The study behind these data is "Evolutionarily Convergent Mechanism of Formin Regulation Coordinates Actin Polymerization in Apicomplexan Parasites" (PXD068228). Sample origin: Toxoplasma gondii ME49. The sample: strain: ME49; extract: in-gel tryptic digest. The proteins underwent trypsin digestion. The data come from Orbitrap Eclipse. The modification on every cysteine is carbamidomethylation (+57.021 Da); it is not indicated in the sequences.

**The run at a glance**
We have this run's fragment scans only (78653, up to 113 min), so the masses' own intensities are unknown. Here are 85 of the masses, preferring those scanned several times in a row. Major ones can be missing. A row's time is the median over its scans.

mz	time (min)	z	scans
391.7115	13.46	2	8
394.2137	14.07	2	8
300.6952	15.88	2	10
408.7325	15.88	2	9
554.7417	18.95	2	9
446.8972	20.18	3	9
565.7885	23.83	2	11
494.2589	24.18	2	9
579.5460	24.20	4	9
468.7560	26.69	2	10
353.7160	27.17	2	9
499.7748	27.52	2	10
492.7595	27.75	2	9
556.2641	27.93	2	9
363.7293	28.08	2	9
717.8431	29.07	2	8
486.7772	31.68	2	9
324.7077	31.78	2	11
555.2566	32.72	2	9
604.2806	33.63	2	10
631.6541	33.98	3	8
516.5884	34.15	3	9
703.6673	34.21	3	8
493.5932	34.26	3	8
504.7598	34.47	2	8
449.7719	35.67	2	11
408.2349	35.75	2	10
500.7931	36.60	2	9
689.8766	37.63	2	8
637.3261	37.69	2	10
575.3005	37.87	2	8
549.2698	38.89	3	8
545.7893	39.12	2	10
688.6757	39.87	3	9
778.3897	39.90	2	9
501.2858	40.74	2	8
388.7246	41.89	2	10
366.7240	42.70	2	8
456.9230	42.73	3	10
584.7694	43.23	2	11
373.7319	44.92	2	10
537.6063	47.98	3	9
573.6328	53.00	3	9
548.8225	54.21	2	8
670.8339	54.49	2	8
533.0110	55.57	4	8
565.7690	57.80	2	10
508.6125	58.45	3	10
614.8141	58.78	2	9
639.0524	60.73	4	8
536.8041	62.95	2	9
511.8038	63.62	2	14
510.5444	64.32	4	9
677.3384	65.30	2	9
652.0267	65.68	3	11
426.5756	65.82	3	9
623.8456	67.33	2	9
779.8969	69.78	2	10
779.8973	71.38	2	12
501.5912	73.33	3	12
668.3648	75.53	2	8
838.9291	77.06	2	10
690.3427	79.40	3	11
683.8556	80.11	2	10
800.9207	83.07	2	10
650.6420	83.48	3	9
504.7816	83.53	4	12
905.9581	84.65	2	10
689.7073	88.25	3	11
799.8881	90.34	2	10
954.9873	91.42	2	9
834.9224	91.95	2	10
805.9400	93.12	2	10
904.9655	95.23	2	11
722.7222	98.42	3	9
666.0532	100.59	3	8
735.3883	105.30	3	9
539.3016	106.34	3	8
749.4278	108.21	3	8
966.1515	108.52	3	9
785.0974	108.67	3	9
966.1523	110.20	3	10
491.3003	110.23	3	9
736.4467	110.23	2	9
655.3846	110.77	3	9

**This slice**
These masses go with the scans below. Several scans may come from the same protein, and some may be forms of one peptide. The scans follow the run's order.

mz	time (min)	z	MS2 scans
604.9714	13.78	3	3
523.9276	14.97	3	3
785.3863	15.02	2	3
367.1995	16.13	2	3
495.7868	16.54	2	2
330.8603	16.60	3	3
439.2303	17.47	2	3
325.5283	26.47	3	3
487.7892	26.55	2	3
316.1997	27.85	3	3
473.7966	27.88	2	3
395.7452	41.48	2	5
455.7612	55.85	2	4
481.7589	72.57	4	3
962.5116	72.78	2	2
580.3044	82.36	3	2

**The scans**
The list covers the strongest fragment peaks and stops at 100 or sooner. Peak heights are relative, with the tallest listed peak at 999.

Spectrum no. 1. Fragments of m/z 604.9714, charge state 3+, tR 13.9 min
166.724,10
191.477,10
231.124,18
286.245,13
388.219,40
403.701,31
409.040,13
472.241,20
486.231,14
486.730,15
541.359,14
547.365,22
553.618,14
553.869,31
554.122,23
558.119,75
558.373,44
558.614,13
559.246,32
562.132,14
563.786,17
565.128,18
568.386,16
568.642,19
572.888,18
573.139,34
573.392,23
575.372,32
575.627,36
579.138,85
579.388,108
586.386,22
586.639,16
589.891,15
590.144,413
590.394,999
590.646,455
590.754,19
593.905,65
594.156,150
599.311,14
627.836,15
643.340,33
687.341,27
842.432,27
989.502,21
Peaks accounted for: 388.219 = y(4), 403.701 = b(7)-H2O 2+, 472.241 = y(5)-NH3, 559.246 = b(5), 563.786 = y(12) 2+, 627.836 = y(13) 2+, 643.340 = y(7), 687.341 = b(6), 842.432 = y(10), 989.502 = y(11)
Candidate peptides:
  SREADKHFGAAPGTPGSK - 90%
Source protein: Ribosomal protein RPL18 (RPL18, A0A125YRB1)

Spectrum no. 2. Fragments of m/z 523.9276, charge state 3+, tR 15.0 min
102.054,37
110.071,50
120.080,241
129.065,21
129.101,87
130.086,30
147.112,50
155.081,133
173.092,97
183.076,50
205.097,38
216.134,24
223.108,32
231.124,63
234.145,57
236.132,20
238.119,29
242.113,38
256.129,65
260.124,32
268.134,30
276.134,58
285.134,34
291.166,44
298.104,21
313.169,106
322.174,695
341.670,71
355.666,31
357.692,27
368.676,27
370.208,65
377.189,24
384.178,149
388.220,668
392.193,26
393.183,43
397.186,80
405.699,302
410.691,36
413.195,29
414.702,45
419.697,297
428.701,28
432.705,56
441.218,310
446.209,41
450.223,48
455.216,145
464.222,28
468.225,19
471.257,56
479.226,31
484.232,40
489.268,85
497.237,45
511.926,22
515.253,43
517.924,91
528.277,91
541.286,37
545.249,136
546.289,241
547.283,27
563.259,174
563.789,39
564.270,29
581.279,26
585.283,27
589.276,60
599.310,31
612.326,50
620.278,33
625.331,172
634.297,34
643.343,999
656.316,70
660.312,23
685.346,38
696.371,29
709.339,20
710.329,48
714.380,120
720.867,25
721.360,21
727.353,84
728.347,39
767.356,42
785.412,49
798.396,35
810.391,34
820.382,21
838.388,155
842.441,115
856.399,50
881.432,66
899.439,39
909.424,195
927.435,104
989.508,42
Against scan 1, the neutral mass is about 243.13 Da lighter. Recurring here: scan 1's y(4), y(7), y(10), y(11) and y(12) 2+.
Peaks accounted for: 102.054 = a(1), 110.071 = H immonium, 120.080 = F immonium, 129.065 = internal-GA, 129.101 = y(1)-H2O, 130.086 = y(1)-NH3, 147.112 = y(1), 155.081 = internal-PG, 173.092 = a(2), 183.076 = b(2)-H2O, 205.097 = internal-FG, 216.134 = y(2)-H2O, 234.145 = y(2), 236.132 = y(5)-H2O 2+, 238.119 = internal-PGT-H2O, 242.113 = internal-PGS, 256.129 = internal-PGT, 276.134 = internal-FGA, 285.134 = internal-HF, 291.166 = y(3), 298.104 = b(3)-H2O, 313.169 = y(7)-H2O 2+, 322.174 = y(7) 2+, 355.666 = b(6)-H2O 2+, 357.692 = y(8) 2+, 370.208 = y(4)-H2O, 384.178 = b(7)-H2O 2+, 388.220 = y(4), 393.183 = b(7) 2+, 413.195 = internal-HFGA, 419.697 = b(8)-H2O 2+, 428.701 = b(8) 2+, 455.216 = b(9)-H2O 2+, 464.222 = b(9) 2+, 471.257 = y(5)-H2O, 489.268 = y(5), 497.237 = internal-PGTPGS, 517.924 = precursor-H2O 3+, 528.277 = y(6)-H2O, 546.289 = y(6), 563.259 = b(5)-H2O, 563.789 = y(12) 2+, 625.331 = y(7)-H2O, 643.343 = y(7), 660.312 = b(14)-NH3 2+, 685.346 = y(14) 2+, 696.371 = y(8)-H2O, 710.329 = b(6)-H2O, 714.380 = y(8), 720.867 = y(15) 2+, 728.347 = b(6), 767.356 = b(7)-H2O, 785.412 = y(9), 838.388 = b(8)-H2O, 842.441 = y(10), 856.399 = b(8), 899.439 = a(9), 909.424 = b(9)-H2O, 927.435 = b(9), 989.508 = y(11)
Candidate peptides:
  EADKHFGAAPGTPGSK - 99%
Source protein: Ribosomal protein RPL18 (RPL18, A0A125YRB1)

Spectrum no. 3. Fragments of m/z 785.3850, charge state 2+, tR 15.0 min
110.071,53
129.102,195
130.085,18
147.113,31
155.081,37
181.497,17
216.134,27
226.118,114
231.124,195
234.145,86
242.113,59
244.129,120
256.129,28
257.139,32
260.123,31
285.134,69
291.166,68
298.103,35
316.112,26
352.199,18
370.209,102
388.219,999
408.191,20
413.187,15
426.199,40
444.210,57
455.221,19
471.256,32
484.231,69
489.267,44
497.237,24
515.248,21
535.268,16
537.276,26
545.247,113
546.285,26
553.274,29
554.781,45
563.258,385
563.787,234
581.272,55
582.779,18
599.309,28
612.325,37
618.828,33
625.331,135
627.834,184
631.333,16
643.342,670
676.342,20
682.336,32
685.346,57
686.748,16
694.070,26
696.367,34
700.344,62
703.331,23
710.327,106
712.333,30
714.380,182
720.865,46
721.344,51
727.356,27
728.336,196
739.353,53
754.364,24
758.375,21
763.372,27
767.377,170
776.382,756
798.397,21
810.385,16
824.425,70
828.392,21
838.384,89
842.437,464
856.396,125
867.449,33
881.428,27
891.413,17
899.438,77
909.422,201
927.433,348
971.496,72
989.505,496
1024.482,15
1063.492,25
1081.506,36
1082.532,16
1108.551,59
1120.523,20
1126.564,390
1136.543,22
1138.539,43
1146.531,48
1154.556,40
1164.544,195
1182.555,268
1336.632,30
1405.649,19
Same neutral mass as scan 2, in a different charge state and at about the same time. The peaks in common include that scan's y(6), y(7), y(8), y(10), y(11), y(12) 2+, y(14) 2+ and y(15) 2+.
Peaks accounted for: 110.071 = H immonium, 129.102 = y(1)-H2O, 130.085 = y(1)-NH3, 147.113 = y(1), 155.081 = internal-PG, 216.134 = y(2)-H2O, 226.118 = internal-APG, 234.145 = y(2), 242.113 = internal-PGS, 244.129 = internal-DK, 256.129 = internal-PGT, 257.139 = internal-HF-CO, 285.134 = internal-HF, 291.166 = y(3), 298.103 = b(3)-H2O, 316.112 = b(3), 370.209 = y(4)-H2O, 388.219 = y(4), 426.199 = b(4)-H2O, 444.210 = b(4), 471.256 = y(5)-H2O, 489.267 = y(5), 497.237 = internal-PGTPGS, 546.285 = y(6), 553.274 = a(5), 554.781 = y(12)-H2O 2+, 563.258 = b(5)-H2O, 563.787 = y(12) 2+, 581.272 = b(5), 582.779 = b(12)-H2O 2+, 618.828 = y(13)-H2O 2+, 625.331 = y(7)-H2O, 627.834 = y(13) 2+, 643.342 = y(7), 676.342 = y(14)-H2O 2+, 685.346 = y(14) 2+, 696.367 = y(8)-H2O, 700.344 = a(6), 703.331 = b(15)-H2O 2+, 710.327 = b(6)-H2O, 712.333 = b(15) 2+, 714.380 = y(8), 720.865 = y(15) 2+, 728.336 = b(6), 776.382 = precursor-H2O 2+, 824.425 = y(10)-H2O, 838.384 = b(8)-H2O, 842.437 = y(10), 856.396 = b(8), 899.438 = a(9), 909.422 = b(9)-H2O, 927.433 = b(9), 971.496 = y(11)-H2O, 989.505 = y(11), 1024.482 = b(10), 1063.492 = b(11)-H2O, 1081.506 = b(11), 1108.551 = y(12)-H2O, 1126.564 = y(12), 1154.556 = a(12), 1164.544 = b(12)-H2O, 1182.555 = b(12), 1336.632 = b(14), 1405.649 = b(15)-H2O
Candidate peptides:
  EADKHFGAAPGTPGSK - 99%
Source protein: Ribosomal protein RPL18 (RPL18, A0A125YRB1)

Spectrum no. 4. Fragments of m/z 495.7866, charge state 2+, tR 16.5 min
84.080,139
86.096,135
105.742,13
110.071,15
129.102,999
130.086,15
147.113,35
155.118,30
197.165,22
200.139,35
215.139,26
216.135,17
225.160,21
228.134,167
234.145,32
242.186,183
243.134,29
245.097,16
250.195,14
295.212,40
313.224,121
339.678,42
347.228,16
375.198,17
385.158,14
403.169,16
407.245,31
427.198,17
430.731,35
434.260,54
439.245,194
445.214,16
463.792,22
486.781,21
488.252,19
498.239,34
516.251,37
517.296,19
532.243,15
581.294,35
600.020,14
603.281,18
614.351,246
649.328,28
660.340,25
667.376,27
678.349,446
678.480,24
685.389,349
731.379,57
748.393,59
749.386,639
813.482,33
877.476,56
Peaks accounted for: 84.080 = K-NH3 immonium, 86.096 = L/I immonium, 129.102 = y(1)-H2O, 130.086 = y(1)-NH3, 147.113 = y(1), 200.139 = internal-KA, 216.135 = y(2)-H2O, 225.160 = b(2)-NH3, 234.145 = y(2), 242.186 = b(2), 245.097 = internal-PM(+15.99), 295.212 = b(3)-H2O, 313.224 = b(3), 339.678 = y(6) 2+, 347.228 = y(3), 375.198 = y(7) 2+, 407.245 = y(8)-CH4SO 2+, 430.731 = y(8)-NH3 2+, 434.260 = y(4), 439.245 = y(8) 2+, 445.214 = internal-PM(+15.99)SL, 486.781 = precursor-H2O 2+, 517.296 = y(5)-CH4SO, 532.243 = internal-PM(+15.99)SLS, 581.294 = y(5), 614.351 = y(6)-CH4SO, 660.340 = y(6)-H2O, 678.349 = y(6), 685.389 = y(7)-CH4SO, 731.379 = y(7)-H2O, 749.386 = y(7), 813.482 = y(8)-CH4SO, 877.476 = y(8)
Candidate peptides:
  LKAPM(+15.99)SLSK - 99%
Source protein: Ribosomal protein RPL18 (RPL18, A0A125YRB1)

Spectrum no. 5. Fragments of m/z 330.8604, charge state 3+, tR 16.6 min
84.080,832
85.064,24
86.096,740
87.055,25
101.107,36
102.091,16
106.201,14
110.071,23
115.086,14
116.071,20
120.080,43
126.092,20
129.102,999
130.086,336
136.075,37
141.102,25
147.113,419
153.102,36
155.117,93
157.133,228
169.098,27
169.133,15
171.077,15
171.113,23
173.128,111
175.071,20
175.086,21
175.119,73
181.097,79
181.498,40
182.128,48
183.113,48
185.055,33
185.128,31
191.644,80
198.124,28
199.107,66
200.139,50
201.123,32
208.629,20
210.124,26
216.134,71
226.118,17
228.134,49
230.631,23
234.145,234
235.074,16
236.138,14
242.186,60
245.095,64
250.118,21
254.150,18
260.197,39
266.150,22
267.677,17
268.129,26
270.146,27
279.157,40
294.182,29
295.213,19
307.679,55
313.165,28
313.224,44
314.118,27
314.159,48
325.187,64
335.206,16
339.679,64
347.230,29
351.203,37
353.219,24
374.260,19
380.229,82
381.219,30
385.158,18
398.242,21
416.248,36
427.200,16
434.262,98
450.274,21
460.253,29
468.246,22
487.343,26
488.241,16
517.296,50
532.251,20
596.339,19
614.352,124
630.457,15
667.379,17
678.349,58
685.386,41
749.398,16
Same neutral mass as scan 4, in a different charge state and at about the same time. The peaks in common include that scan's b(2), b(3), y(1), y(2), y(3), y(4), y(6) and y(6) 2+.
Peaks accounted for: 84.080 = K-NH3 immonium, 86.096 = L/I immonium, 101.107 = K immonium, 129.102 = y(1)-H2O, 130.086 = y(1)-NH3, 147.113 = y(1), 208.629 = y(4)-H2O 2+, 216.134 = y(2)-H2O, 234.145 = y(2), 242.186 = b(2), 279.157 = b(5) 2+, 295.213 = b(3)-H2O, 307.679 = y(6)-CH4SO 2+, 313.224 = b(3), 314.159 = b(6)-NH3 2+, 325.187 = precursor-NH3 3+, 339.679 = y(6) 2+, 347.230 = y(3), 416.248 = y(4)-H2O, 434.262 = y(4), 517.296 = y(5)-CH4SO, 614.352 = y(6)-CH4SO, 678.349 = y(6), 685.386 = y(7)-CH4SO
Candidate peptides:
  LKAPM(+15.99)SLSK - 99%
Source protein: Ribosomal protein RPL18 (RPL18, A0A125YRB1)

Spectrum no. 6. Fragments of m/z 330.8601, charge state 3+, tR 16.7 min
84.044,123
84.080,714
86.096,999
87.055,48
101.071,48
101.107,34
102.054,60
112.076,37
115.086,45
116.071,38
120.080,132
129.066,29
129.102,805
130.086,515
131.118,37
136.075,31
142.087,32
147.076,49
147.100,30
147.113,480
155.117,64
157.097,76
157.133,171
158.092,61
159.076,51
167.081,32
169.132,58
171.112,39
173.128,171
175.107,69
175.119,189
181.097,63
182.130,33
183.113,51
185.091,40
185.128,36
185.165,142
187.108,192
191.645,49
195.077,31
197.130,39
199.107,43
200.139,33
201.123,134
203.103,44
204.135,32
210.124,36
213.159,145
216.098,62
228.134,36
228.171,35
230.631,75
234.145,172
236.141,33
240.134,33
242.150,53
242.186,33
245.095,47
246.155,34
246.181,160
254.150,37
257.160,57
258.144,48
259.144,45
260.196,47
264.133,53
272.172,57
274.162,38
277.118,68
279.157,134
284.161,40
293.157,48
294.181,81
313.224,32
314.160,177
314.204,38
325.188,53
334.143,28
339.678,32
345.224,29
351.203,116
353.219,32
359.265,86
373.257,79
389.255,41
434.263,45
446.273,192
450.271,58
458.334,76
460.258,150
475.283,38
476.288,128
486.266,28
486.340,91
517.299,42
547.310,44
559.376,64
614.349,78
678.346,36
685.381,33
Same neutral mass as scan 4, in a different charge state and at about the same time. Shared peaks include scan 4's b(2), b(3), y(1), y(2), y(4), y(6) and y(6) 2+.
Peaks accounted for: 84.080 = K-NH3 immonium, 86.096 = L/I immonium, 101.107 = K immonium, 129.102 = y(1)-H2O, 130.086 = y(1)-NH3, 147.113 = y(1), 197.130 = b(4)-NH3 2+, 234.145 = y(2), 242.186 = b(2), 279.157 = b(5) 2+, 313.224 = b(3), 314.160 = b(6)-NH3 2+, 325.188 = precursor-NH3 3+, 339.678 = y(6) 2+, 434.263 = y(4), 517.299 = y(5)-CH4SO, 614.349 = y(6)-CH4SO, 678.346 = y(6)
Candidate peptides:
  LKAPM(+15.99)SLSK - 98%
Source protein: Ribosomal protein RPL18 (RPL18, A0A125YRB1)

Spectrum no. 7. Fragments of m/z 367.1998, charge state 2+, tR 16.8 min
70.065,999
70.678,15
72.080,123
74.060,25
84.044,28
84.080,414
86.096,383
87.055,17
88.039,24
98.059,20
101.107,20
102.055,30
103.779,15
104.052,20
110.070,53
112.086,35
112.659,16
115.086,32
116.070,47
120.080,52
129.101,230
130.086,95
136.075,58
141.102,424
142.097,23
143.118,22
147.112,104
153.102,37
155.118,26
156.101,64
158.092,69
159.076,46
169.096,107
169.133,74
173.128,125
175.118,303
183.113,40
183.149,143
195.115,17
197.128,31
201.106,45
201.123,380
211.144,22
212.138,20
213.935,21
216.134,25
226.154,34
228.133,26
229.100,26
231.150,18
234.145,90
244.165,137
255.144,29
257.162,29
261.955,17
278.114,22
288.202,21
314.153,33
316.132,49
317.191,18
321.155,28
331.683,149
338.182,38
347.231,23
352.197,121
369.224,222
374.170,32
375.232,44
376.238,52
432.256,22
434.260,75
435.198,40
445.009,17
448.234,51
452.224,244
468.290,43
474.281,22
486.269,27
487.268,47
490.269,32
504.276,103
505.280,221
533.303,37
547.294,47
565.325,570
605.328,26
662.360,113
Compared with scan 6, the neutral mass is about 257.17 Da lighter. The peaks in common include scan 6's y(1), y(2) and y(4).
Peaks accounted for: 70.065 = P immonium, 84.080 = K-NH3 immonium, 86.096 = L/I immonium, 101.107 = K immonium, 104.052 = M immonium, 129.101 = y(1)-H2O, 130.086 = y(1)-NH3, 141.102 = a(2), 147.112 = y(1), 169.096 = b(2), 216.134 = y(2)-H2O, 234.145 = y(2), 316.132 = internal-PMS, 331.683 = y(6) 2+, 347.231 = y(3), 434.260 = y(4), 547.294 = y(5)-H2O, 662.360 = y(6)
Candidate peptides:
  APMSLSK - 99%
Source protein: Ribosomal protein RPL18 (RPL18, A0A125YRB1)

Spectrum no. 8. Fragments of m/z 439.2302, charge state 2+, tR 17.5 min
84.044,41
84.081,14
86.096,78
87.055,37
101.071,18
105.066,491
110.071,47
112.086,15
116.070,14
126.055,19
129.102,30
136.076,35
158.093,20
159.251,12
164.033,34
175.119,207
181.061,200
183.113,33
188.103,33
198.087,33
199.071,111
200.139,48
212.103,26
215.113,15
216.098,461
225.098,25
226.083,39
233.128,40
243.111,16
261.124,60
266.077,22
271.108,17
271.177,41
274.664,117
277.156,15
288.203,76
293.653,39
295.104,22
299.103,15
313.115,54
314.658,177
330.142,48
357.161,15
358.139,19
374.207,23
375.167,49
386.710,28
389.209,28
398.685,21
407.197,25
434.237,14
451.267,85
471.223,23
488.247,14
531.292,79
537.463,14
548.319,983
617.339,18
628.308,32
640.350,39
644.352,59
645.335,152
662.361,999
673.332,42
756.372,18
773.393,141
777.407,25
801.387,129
Peaks accounted for: 84.044 = Q-NH3 immonium, 86.096 = L/I immonium, 87.055 = N immonium, 101.071 = Q immonium, 112.086 = R-NH3 immonium, 136.076 = Y immonium, 158.093 = y(1)-NH3, 175.119 = y(1), 188.103 = a(2), 198.087 = b(2)-H2O, 199.071 = b(2)-NH3, 212.103 = internal-NP, 215.113 = internal-QN-CO, 216.098 = b(2), 233.128 = internal-PY-CO, 243.111 = internal-QN, 261.124 = internal-PY, 271.177 = y(2)-NH3, 274.664 = y(4) 2+, 277.156 = internal-YL, 288.203 = y(2), 313.115 = b(3)-NH3, 330.142 = b(3), 374.207 = internal-PYL, 375.167 = internal-NPY, 434.237 = y(3)-NH3, 451.267 = y(3), 488.247 = internal-NPYL, 531.292 = y(4)-NH3, 548.319 = y(4), 645.335 = y(5)-NH3, 662.361 = y(5), 773.393 = y(6)-NH3
Candidate peptides:
  SQNPYLR - 99%
Source protein: Ribosomal protein RPL18 (RPL18, A0A125YRB1)

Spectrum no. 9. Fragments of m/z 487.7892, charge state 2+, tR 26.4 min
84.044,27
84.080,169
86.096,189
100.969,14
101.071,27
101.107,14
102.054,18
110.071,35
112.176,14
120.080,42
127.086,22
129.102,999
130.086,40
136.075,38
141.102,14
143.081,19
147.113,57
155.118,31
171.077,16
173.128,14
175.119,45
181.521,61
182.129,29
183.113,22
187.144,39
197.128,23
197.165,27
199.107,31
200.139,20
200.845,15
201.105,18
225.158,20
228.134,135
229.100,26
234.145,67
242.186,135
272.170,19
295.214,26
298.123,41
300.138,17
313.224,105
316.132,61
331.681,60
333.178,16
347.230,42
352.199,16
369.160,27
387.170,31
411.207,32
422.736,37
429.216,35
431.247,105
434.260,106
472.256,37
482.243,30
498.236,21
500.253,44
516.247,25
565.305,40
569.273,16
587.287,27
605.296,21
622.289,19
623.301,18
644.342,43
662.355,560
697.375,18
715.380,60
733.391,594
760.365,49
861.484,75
Against scan 6, this peptide measures about 15.99 Da lighter. Shared peaks include scan 6's b(2), b(3), y(1), y(2) and y(4). Shifted by that mass, divided by the ion's charge: scan 6's y(6) to 662.355, y(6) 2+ to 331.681.
Peaks accounted for: 84.080 = K-NH3 immonium, 86.096 = L/I immonium, 101.107 = K immonium, 129.102 = y(1)-H2O, 130.086 = y(1)-NH3, 147.113 = y(1), 197.128 = b(4)-NH3 2+, 200.139 = internal-KA, 201.105 = internal-PM-CO, 225.158 = b(2)-NH3, 229.100 = internal-PM, 234.145 = y(2), 242.186 = b(2), 295.214 = b(3)-H2O, 298.123 = internal-PMS-H2O, 300.138 = internal-APM, 313.224 = b(3), 316.132 = internal-PMS, 331.681 = y(6) 2+, 347.230 = y(3), 387.170 = internal-APMS, 422.736 = y(8)-NH3 2+, 429.216 = internal-PMSL, 431.247 = y(8) 2+, 434.260 = y(4), 516.247 = internal-PMSLS, 565.305 = y(5), 644.342 = y(6)-H2O, 662.355 = y(6), 715.380 = y(7)-H2O, 733.391 = y(7), 861.484 = y(8)
Candidate peptides:
  LKAPMSLSK - 99%
Source protein: Ribosomal protein RPL18 (RPL18, A0A125YRB1)

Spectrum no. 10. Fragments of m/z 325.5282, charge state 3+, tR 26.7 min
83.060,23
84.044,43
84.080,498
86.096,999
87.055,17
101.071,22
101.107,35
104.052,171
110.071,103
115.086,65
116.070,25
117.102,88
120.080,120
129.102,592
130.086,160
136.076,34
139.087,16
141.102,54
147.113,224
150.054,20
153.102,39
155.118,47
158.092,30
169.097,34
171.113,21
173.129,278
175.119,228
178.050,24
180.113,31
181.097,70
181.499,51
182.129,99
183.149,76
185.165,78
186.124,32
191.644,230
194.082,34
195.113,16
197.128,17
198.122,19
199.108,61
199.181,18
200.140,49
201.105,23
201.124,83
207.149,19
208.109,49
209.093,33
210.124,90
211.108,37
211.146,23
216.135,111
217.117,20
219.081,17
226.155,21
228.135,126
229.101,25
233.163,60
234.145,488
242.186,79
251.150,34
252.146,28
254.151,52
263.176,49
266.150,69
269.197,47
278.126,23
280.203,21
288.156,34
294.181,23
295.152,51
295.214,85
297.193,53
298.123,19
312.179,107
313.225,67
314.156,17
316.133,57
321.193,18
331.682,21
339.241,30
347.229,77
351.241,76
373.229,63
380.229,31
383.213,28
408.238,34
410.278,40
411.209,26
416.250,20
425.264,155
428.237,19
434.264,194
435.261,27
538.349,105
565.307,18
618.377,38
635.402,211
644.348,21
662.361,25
Same neutral mass as scan 9, in a different charge state and at about the same time. Recurring here: that scan's b(3), y(1), y(2), y(3), y(4), y(5), y(6) and y(6) 2+.
Peaks accounted for: 84.080 = K-NH3 immonium, 86.096 = L/I immonium, 101.107 = K immonium, 104.052 = M immonium, 129.102 = y(1)-H2O, 130.086 = y(1)-NH3, 147.113 = y(1), 197.128 = b(4)-NH3 2+, 216.135 = y(2)-H2O, 217.117 = y(2)-NH3, 234.145 = y(2), 242.186 = b(2), 288.156 = internal-SLS, 295.214 = b(3)-H2O, 297.193 = internal-KAP, 298.123 = internal-PMS-H2O, 313.225 = b(3), 316.133 = internal-PMS, 331.682 = y(6) 2+, 347.229 = y(3), 410.278 = b(4), 416.250 = y(4)-H2O, 428.237 = internal-KAPM, 434.264 = y(4), 565.307 = y(5), 644.348 = y(6)-H2O, 662.361 = y(6)
Candidate peptides:
  LKAPMSLSK - 99%
Source protein: Ribosomal protein RPL18 (RPL18, A0A125YRB1)

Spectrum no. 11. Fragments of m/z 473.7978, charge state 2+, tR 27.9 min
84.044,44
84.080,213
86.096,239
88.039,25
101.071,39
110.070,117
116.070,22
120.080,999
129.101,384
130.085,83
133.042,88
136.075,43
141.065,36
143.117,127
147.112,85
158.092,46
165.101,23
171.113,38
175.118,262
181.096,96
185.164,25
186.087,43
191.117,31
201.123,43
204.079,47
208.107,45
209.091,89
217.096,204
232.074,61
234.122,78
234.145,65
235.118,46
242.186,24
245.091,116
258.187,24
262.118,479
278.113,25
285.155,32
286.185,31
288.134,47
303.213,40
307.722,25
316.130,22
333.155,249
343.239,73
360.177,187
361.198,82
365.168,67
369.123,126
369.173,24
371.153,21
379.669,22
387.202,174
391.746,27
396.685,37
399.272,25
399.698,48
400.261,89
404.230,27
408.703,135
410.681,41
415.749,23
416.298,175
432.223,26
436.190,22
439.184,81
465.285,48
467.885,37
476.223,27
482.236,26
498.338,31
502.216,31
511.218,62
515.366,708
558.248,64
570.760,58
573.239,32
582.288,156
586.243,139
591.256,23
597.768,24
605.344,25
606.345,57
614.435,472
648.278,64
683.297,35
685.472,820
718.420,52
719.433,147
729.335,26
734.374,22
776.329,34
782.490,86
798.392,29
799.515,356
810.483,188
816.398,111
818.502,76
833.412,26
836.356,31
Peaks accounted for: 84.080 = K-NH3 immonium, 86.096 = L/I immonium, 120.080 = F immonium, 143.117 = internal-AV-CO, 158.092 = y(1)-NH3, 171.113 = internal-AV, 175.118 = y(1), 186.087 = internal-NA, 234.122 = a(2), 242.186 = internal-LK, 245.091 = b(2)-NH3, 258.187 = y(4) 2+, 262.118 = b(2), 285.155 = internal-NAV, 286.185 = y(2)-NH3, 303.213 = y(2), 307.722 = y(5) 2+, 316.130 = b(3)-NH3, 333.155 = b(3), 343.239 = y(6) 2+, 391.746 = y(7)-NH3 2+, 399.272 = y(3)-NH3, 400.261 = y(7) 2+, 404.230 = a(4), 416.298 = y(3), 432.223 = b(4), 465.285 = precursor-NH3 2+, 498.338 = y(4)-NH3, 515.366 = y(4), 614.435 = y(5), 685.472 = y(6), 782.490 = y(7)-NH3, 799.515 = y(7)
Candidate peptides:
  FNAVVLKR - 99%
Source protein: Ribosomal protein RPL18 (RPL18, A0A125YRB1)

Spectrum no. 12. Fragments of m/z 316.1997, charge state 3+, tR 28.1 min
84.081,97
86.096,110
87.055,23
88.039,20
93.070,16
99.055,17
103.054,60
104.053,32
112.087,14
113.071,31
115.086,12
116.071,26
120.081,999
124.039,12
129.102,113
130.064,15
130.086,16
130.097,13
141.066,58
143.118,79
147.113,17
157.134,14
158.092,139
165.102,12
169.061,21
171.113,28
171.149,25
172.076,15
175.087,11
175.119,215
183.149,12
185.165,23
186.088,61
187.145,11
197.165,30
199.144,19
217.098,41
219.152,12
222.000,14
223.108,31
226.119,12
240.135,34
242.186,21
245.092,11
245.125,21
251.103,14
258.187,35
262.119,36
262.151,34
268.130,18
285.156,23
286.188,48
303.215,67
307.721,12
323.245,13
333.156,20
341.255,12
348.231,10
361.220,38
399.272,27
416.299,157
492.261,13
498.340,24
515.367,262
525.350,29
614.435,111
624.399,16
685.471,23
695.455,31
The same neutral mass as scan 11, at another charge and at about the same time. The peaks in common include scan 11's y(1), y(2), y(3), y(4), y(4) 2+, y(5), y(5) 2+ and y(6).
Peaks accounted for: 84.081 = K-NH3 immonium, 86.096 = L/I immonium, 87.055 = N immonium, 112.087 = R-NH3 immonium, 120.081 = F immonium, 143.118 = internal-AV-CO, 158.092 = y(1)-NH3, 171.113 = internal-AV, 171.149 = internal-VV-CO, 175.119 = y(1), 186.088 = internal-NA, 199.144 = internal-VV, 242.186 = internal-LK, 245.092 = b(2)-NH3, 258.187 = y(4) 2+, 262.119 = b(2), 285.156 = internal-NAV, 286.188 = y(2)-NH3, 303.215 = y(2), 307.721 = y(5) 2+, 333.156 = b(3), 341.255 = internal-VLK, 399.272 = y(3)-NH3, 416.299 = y(3), 498.340 = y(4)-NH3, 515.367 = y(4), 614.435 = y(5), 685.471 = y(6)
Candidate peptides:
  FNAVVLKR - 99%
Source protein: Ribosomal protein RPL18 (RPL18, A0A125YRB1)

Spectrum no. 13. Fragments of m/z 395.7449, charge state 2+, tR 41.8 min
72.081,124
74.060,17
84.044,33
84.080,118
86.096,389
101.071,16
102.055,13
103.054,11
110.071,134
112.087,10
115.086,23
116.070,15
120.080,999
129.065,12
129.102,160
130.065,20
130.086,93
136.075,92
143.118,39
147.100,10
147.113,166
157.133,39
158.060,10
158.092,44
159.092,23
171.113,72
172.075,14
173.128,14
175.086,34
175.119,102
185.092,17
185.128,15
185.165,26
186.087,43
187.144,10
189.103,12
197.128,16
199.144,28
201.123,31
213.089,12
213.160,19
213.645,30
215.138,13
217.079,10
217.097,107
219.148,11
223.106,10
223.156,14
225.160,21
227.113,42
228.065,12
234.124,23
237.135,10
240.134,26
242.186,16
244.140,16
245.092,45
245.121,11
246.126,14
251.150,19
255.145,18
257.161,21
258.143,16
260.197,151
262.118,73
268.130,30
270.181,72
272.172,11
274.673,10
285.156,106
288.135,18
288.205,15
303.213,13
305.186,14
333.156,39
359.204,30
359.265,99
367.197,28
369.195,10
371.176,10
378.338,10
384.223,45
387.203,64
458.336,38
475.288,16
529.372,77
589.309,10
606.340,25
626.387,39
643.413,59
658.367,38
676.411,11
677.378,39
Compared with scan 12, the neutral mass is about 156.10 Da lighter. Shared peaks include that scan's b(2) and b(3). Shifted by that mass: scan 12's y(2) to 147.113 (y(1) here), y(3) to 260.197 (y(2) here), y(4) to 359.265 (y(3) here), y(5) to 458.336 (y(4) here), y(6) to 529.372 (y(5) here).
Peaks accounted for: 72.081 = V immonium, 84.080 = K-NH3 immonium, 86.096 = L/I immonium, 120.080 = F immonium, 129.102 = y(1)-H2O, 130.086 = y(1)-NH3, 143.118 = internal-AV-CO, 147.113 = y(1), 158.092 = internal-NA-CO, 171.113 = internal-AV, 185.165 = internal-VL-CO, 186.087 = internal-NA, 199.144 = internal-VV, 213.160 = internal-VL, 234.124 = a(2), 242.186 = y(2)-H2O, 245.092 = b(2)-NH3, 260.197 = y(2), 262.118 = b(2), 270.181 = internal-AVV, 285.156 = internal-NAV, 333.156 = b(3), 359.265 = y(3), 384.223 = internal-NAVV, 458.336 = y(4), 529.372 = y(5), 626.387 = y(6)-NH3, 643.413 = y(6)
Candidate peptides:
  FNAVVLK - 99%
Source protein: Ribosomal protein RPL18 (RPL18, A0A125YRB1)

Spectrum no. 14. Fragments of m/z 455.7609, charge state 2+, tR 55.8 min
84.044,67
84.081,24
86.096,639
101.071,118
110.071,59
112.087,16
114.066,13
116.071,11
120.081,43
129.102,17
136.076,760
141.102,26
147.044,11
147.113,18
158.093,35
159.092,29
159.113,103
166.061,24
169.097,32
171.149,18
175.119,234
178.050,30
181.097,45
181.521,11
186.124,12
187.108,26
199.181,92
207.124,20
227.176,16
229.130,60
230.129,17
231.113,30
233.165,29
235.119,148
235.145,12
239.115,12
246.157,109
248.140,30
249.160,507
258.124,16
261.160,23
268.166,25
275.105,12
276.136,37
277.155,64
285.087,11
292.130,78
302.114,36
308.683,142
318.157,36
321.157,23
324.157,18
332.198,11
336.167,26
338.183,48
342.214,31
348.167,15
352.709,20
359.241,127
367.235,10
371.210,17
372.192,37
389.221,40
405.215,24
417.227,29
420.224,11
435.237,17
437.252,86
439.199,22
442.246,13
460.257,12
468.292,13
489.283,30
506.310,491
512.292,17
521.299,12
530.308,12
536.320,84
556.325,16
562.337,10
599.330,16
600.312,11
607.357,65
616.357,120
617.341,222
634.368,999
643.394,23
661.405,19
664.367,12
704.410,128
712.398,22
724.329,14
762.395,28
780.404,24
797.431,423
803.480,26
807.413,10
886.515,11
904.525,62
Peaks accounted for: 84.044 = Q-NH3 immonium, 86.096 = L/I immonium, 101.071 = Q immonium, 112.087 = R-NH3 immonium, 120.081 = F immonium, 136.076 = Y immonium, 158.093 = y(1)-NH3, 175.119 = y(1), 229.130 = y(2)-NH3, 233.165 = internal-FL-CO, 246.157 = y(2), 248.140 = internal-QF-CO, 249.160 = a(2), 261.160 = internal-FL, 276.136 = internal-QF, 277.155 = b(2), 292.130 = internal-YQ, 332.198 = internal-FLA, 342.214 = y(3)-NH3, 359.241 = y(3), 389.221 = internal-QFL, 405.215 = b(3), 439.199 = internal-YQF, 460.257 = internal-QFLA, 489.283 = y(4)-NH3, 506.310 = y(4), 617.341 = y(5)-NH3, 634.368 = y(5), 780.404 = y(6)-NH3, 797.431 = y(6)
Candidate peptides:
  LYQFLAR - 99%
Source protein: Ribosomal protein RPL18 (RPL18, A0A125YRB1)
Further peaks fit a co-eluting peptide: LLPHTVPAVVYR/3 at m/z 455.61, with 227.176 = b(2), 338.183 = y(2), 437.252 = y(3), 536.320 = y(4), 562.337 = b(5), 607.357 = y(5), 661.405 = b(6), 704.410 = y(6), 803.480 = y(7), 904.525 = y(8)

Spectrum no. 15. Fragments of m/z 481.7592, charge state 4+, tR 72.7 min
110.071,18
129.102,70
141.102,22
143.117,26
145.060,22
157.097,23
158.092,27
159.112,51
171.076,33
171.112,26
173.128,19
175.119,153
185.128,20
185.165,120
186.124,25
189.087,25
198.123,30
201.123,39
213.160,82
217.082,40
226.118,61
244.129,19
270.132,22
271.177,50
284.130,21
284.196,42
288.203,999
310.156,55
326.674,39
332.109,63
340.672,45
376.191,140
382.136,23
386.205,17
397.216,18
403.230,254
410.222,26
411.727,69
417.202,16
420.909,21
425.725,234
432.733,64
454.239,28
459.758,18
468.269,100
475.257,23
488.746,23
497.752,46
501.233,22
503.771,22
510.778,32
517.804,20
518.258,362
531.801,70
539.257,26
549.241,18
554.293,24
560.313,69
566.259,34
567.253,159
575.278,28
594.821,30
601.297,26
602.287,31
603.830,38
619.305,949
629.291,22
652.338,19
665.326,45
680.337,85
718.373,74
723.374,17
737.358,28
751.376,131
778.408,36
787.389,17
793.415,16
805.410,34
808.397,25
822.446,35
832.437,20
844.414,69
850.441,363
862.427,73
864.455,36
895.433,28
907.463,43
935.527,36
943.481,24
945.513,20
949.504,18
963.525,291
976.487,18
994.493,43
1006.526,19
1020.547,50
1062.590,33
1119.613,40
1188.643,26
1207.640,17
Peaks accounted for: 110.071 = H immonium, 129.102 = internal-VG-CO, 143.117 = internal-AV-CO, 145.060 = internal-GS, 157.097 = internal-VG, 158.092 = y(1)-NH3, 171.112 = internal-AV, 173.128 = internal-VT-CO, 175.119 = y(1), 185.128 = internal-IA, 185.165 = internal-VL-CO, 186.124 = b(2), 189.087 = internal-TD-CO, 201.123 = internal-VT, 213.160 = internal-VL, 217.082 = internal-TD, 226.118 = internal-VGS-H2O, 244.129 = internal-VGS, 271.177 = y(2)-NH3, 284.130 = b(5) 2+, 284.196 = internal-IAV, 288.203 = y(2), 310.156 = y(5) 2+, 332.109 = internal-TDD, 340.672 = b(6) 2+, 376.191 = b(7) 2+, 382.136 = internal-EDH, 386.205 = y(3)-NH3, 403.230 = y(3), 425.725 = b(8) 2+, 501.233 = y(4)-NH3, 518.258 = y(4), 531.801 = b(10) 2+, 539.257 = a(5), 549.241 = b(5)-H2O, 560.313 = b(11) 2+, 567.253 = b(5), 594.821 = b(12)-H2O 2+, 601.297 = y(5)-H2O, 603.830 = b(12) 2+, 619.305 = y(5), 652.338 = a(6), 680.337 = b(6), 718.373 = y(6), 751.376 = b(7), 787.389 = y(7)-H2O, 805.410 = y(7), 822.446 = a(8), 832.437 = b(8)-H2O, 844.414 = y(8)-H2O, 850.441 = b(8), 862.427 = y(8), 935.527 = a(9), 943.481 = y(9)-H2O, 945.513 = b(9)-H2O, 963.525 = b(9), 1062.590 = b(10), 1119.613 = b(11), 1188.643 = b(12)-H2O
Candidate peptides:
  GKEDHIAVLVGSVTDDIR - 99%
Source protein: Ribosomal protein RPL18 (RPL18, A0A125YRB1)

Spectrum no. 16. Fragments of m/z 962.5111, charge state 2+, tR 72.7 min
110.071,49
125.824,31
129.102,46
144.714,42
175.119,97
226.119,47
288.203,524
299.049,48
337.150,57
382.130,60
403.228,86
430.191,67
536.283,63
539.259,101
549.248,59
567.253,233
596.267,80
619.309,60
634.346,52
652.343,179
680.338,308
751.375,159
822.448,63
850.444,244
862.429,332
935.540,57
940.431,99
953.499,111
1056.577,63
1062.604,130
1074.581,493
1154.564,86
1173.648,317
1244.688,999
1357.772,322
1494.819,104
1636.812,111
The same neutral mass as scan 15, in a different charge state and at about the same time. Recurring here: that scan's b(7), b(8), b(10), y(1), y(2), y(3), y(5) and y(8).
Peaks accounted for: 110.071 = H immonium, 175.119 = y(1), 288.203 = y(2), 403.228 = y(3), 430.191 = b(4), 539.259 = a(5), 549.248 = b(5)-H2O, 567.253 = b(5), 619.309 = y(5), 652.343 = a(6), 680.338 = b(6), 751.375 = b(7), 822.448 = a(8), 850.444 = b(8), 862.429 = y(8), 953.499 = precursor-H2O 2+, 1056.577 = y(10)-H2O, 1062.604 = b(10), 1074.581 = y(10), 1173.648 = y(11), 1244.688 = y(12), 1357.772 = y(13), 1494.819 = y(14), 1636.812 = b(16)
Candidate peptides:
  GKEDHIAVLVGSVTDDIR - 99%
Source protein: Ribosomal protein RPL18 (RPL18, A0A125YRB1)

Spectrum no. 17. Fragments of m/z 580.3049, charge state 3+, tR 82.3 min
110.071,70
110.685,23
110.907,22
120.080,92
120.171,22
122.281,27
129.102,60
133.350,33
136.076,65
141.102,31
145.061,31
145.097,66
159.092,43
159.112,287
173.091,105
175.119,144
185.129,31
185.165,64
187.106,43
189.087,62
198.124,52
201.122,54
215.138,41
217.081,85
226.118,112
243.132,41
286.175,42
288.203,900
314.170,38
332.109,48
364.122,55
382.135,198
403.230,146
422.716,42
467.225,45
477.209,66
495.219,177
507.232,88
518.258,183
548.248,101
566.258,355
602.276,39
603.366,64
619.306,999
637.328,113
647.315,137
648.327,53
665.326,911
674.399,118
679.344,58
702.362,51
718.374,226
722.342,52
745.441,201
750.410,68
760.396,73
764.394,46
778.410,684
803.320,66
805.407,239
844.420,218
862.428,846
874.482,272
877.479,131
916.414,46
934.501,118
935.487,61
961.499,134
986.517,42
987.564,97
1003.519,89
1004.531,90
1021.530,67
Against scan 16, the neutral mass is about 185.11 Da lighter. Shared peaks include scan 16's y(1), y(2), y(3), y(5) and y(8). Moved by the same mass: that scan's b(5) to 382.135 (b(3) here), b(6) to 495.219 (b(4) here), b(7) to 566.258 (b(5) here), b(8) to 665.326 (b(6) here), b(10) to 877.479 (b(8) here).
Peaks accounted for: 110.071 = H immonium, 145.061 = internal-GS, 159.112 = internal-SV-CO, 175.119 = y(1), 185.129 = internal-IA, 187.106 = internal-SV, 201.122 = internal-VT, 217.081 = a(2), 288.203 = y(2), 332.109 = internal-TDD, 364.122 = b(3)-H2O, 382.135 = b(3), 403.230 = y(3), 422.716 = y(8)-H2O 2+, 467.225 = a(4), 477.209 = b(4)-H2O, 495.219 = b(4), 518.258 = y(4), 548.248 = b(5)-H2O, 566.258 = b(5), 602.276 = y(5)-NH3, 619.306 = y(5), 637.328 = a(6), 647.315 = b(6)-H2O, 665.326 = b(6), 718.374 = y(6), 760.396 = b(7)-H2O, 778.410 = b(7), 805.407 = y(7), 844.420 = y(8)-H2O, 862.428 = y(8), 877.479 = b(8), 934.501 = b(9), 961.499 = y(9), 1003.519 = b(10)-H2O, 1004.531 = b(10)-H2O isotope, 1021.530 = b(10)
Candidate peptides:
  EDHIAVLVGSVTDDIR - 99%
Source protein: Ribosomal protein RPL18 (RPL18, A0A125YRB1)
Further peaks fit a co-eluting peptide: TAIEAAAMLLR/2 at m/z 580.33, with 173.091 = b(2), 286.175 = b(3), 603.366 = y(5), 674.399 = y(6), 745.441 = y(7), 874.482 = y(8), 987.564 = y(9)

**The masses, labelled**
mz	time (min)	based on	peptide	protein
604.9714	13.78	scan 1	SREADKHFGAAPGTPGSK	RPL18
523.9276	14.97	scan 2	EADKHFGAAPGTPGSK	RPL18
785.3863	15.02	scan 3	EADKHFGAAPGTPGSK	RPL18
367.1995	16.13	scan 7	APMSLSK	RPL18
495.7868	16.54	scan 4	LKAPM(+15.99)SLSK	RPL18
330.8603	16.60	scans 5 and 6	LKAPM(+15.99)SLSK	RPL18
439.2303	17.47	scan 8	SQNPYLR	RPL18
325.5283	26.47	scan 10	LKAPMSLSK	RPL18
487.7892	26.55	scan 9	LKAPMSLSK	RPL18
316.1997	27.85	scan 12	FNAVVLKR	RPL18
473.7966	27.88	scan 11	FNAVVLKR	RPL18
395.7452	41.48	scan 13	FNAVVLK	RPL18
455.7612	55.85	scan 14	LYQFLAR	RPL18
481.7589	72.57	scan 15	GKEDHIAVLVGSVTDDIR	RPL18
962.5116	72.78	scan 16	GKEDHIAVLVGSVTDDIR	RPL18
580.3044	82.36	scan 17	EDHIAVLVGSVTDDIR	RPL18

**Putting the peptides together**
- Scans 1, 2, 3, 4, 5, 6, 7, 8, 9, 10, 11, 12, 13, 14, 15, 16 and 17: 10 peptides of Ribosomal protein RPL18 (RPL18, A0A125YRB1). These scans cover residues 21-27, 32-38, 44-51, 58-66, 73-90 and 144-161 of its 187 residues.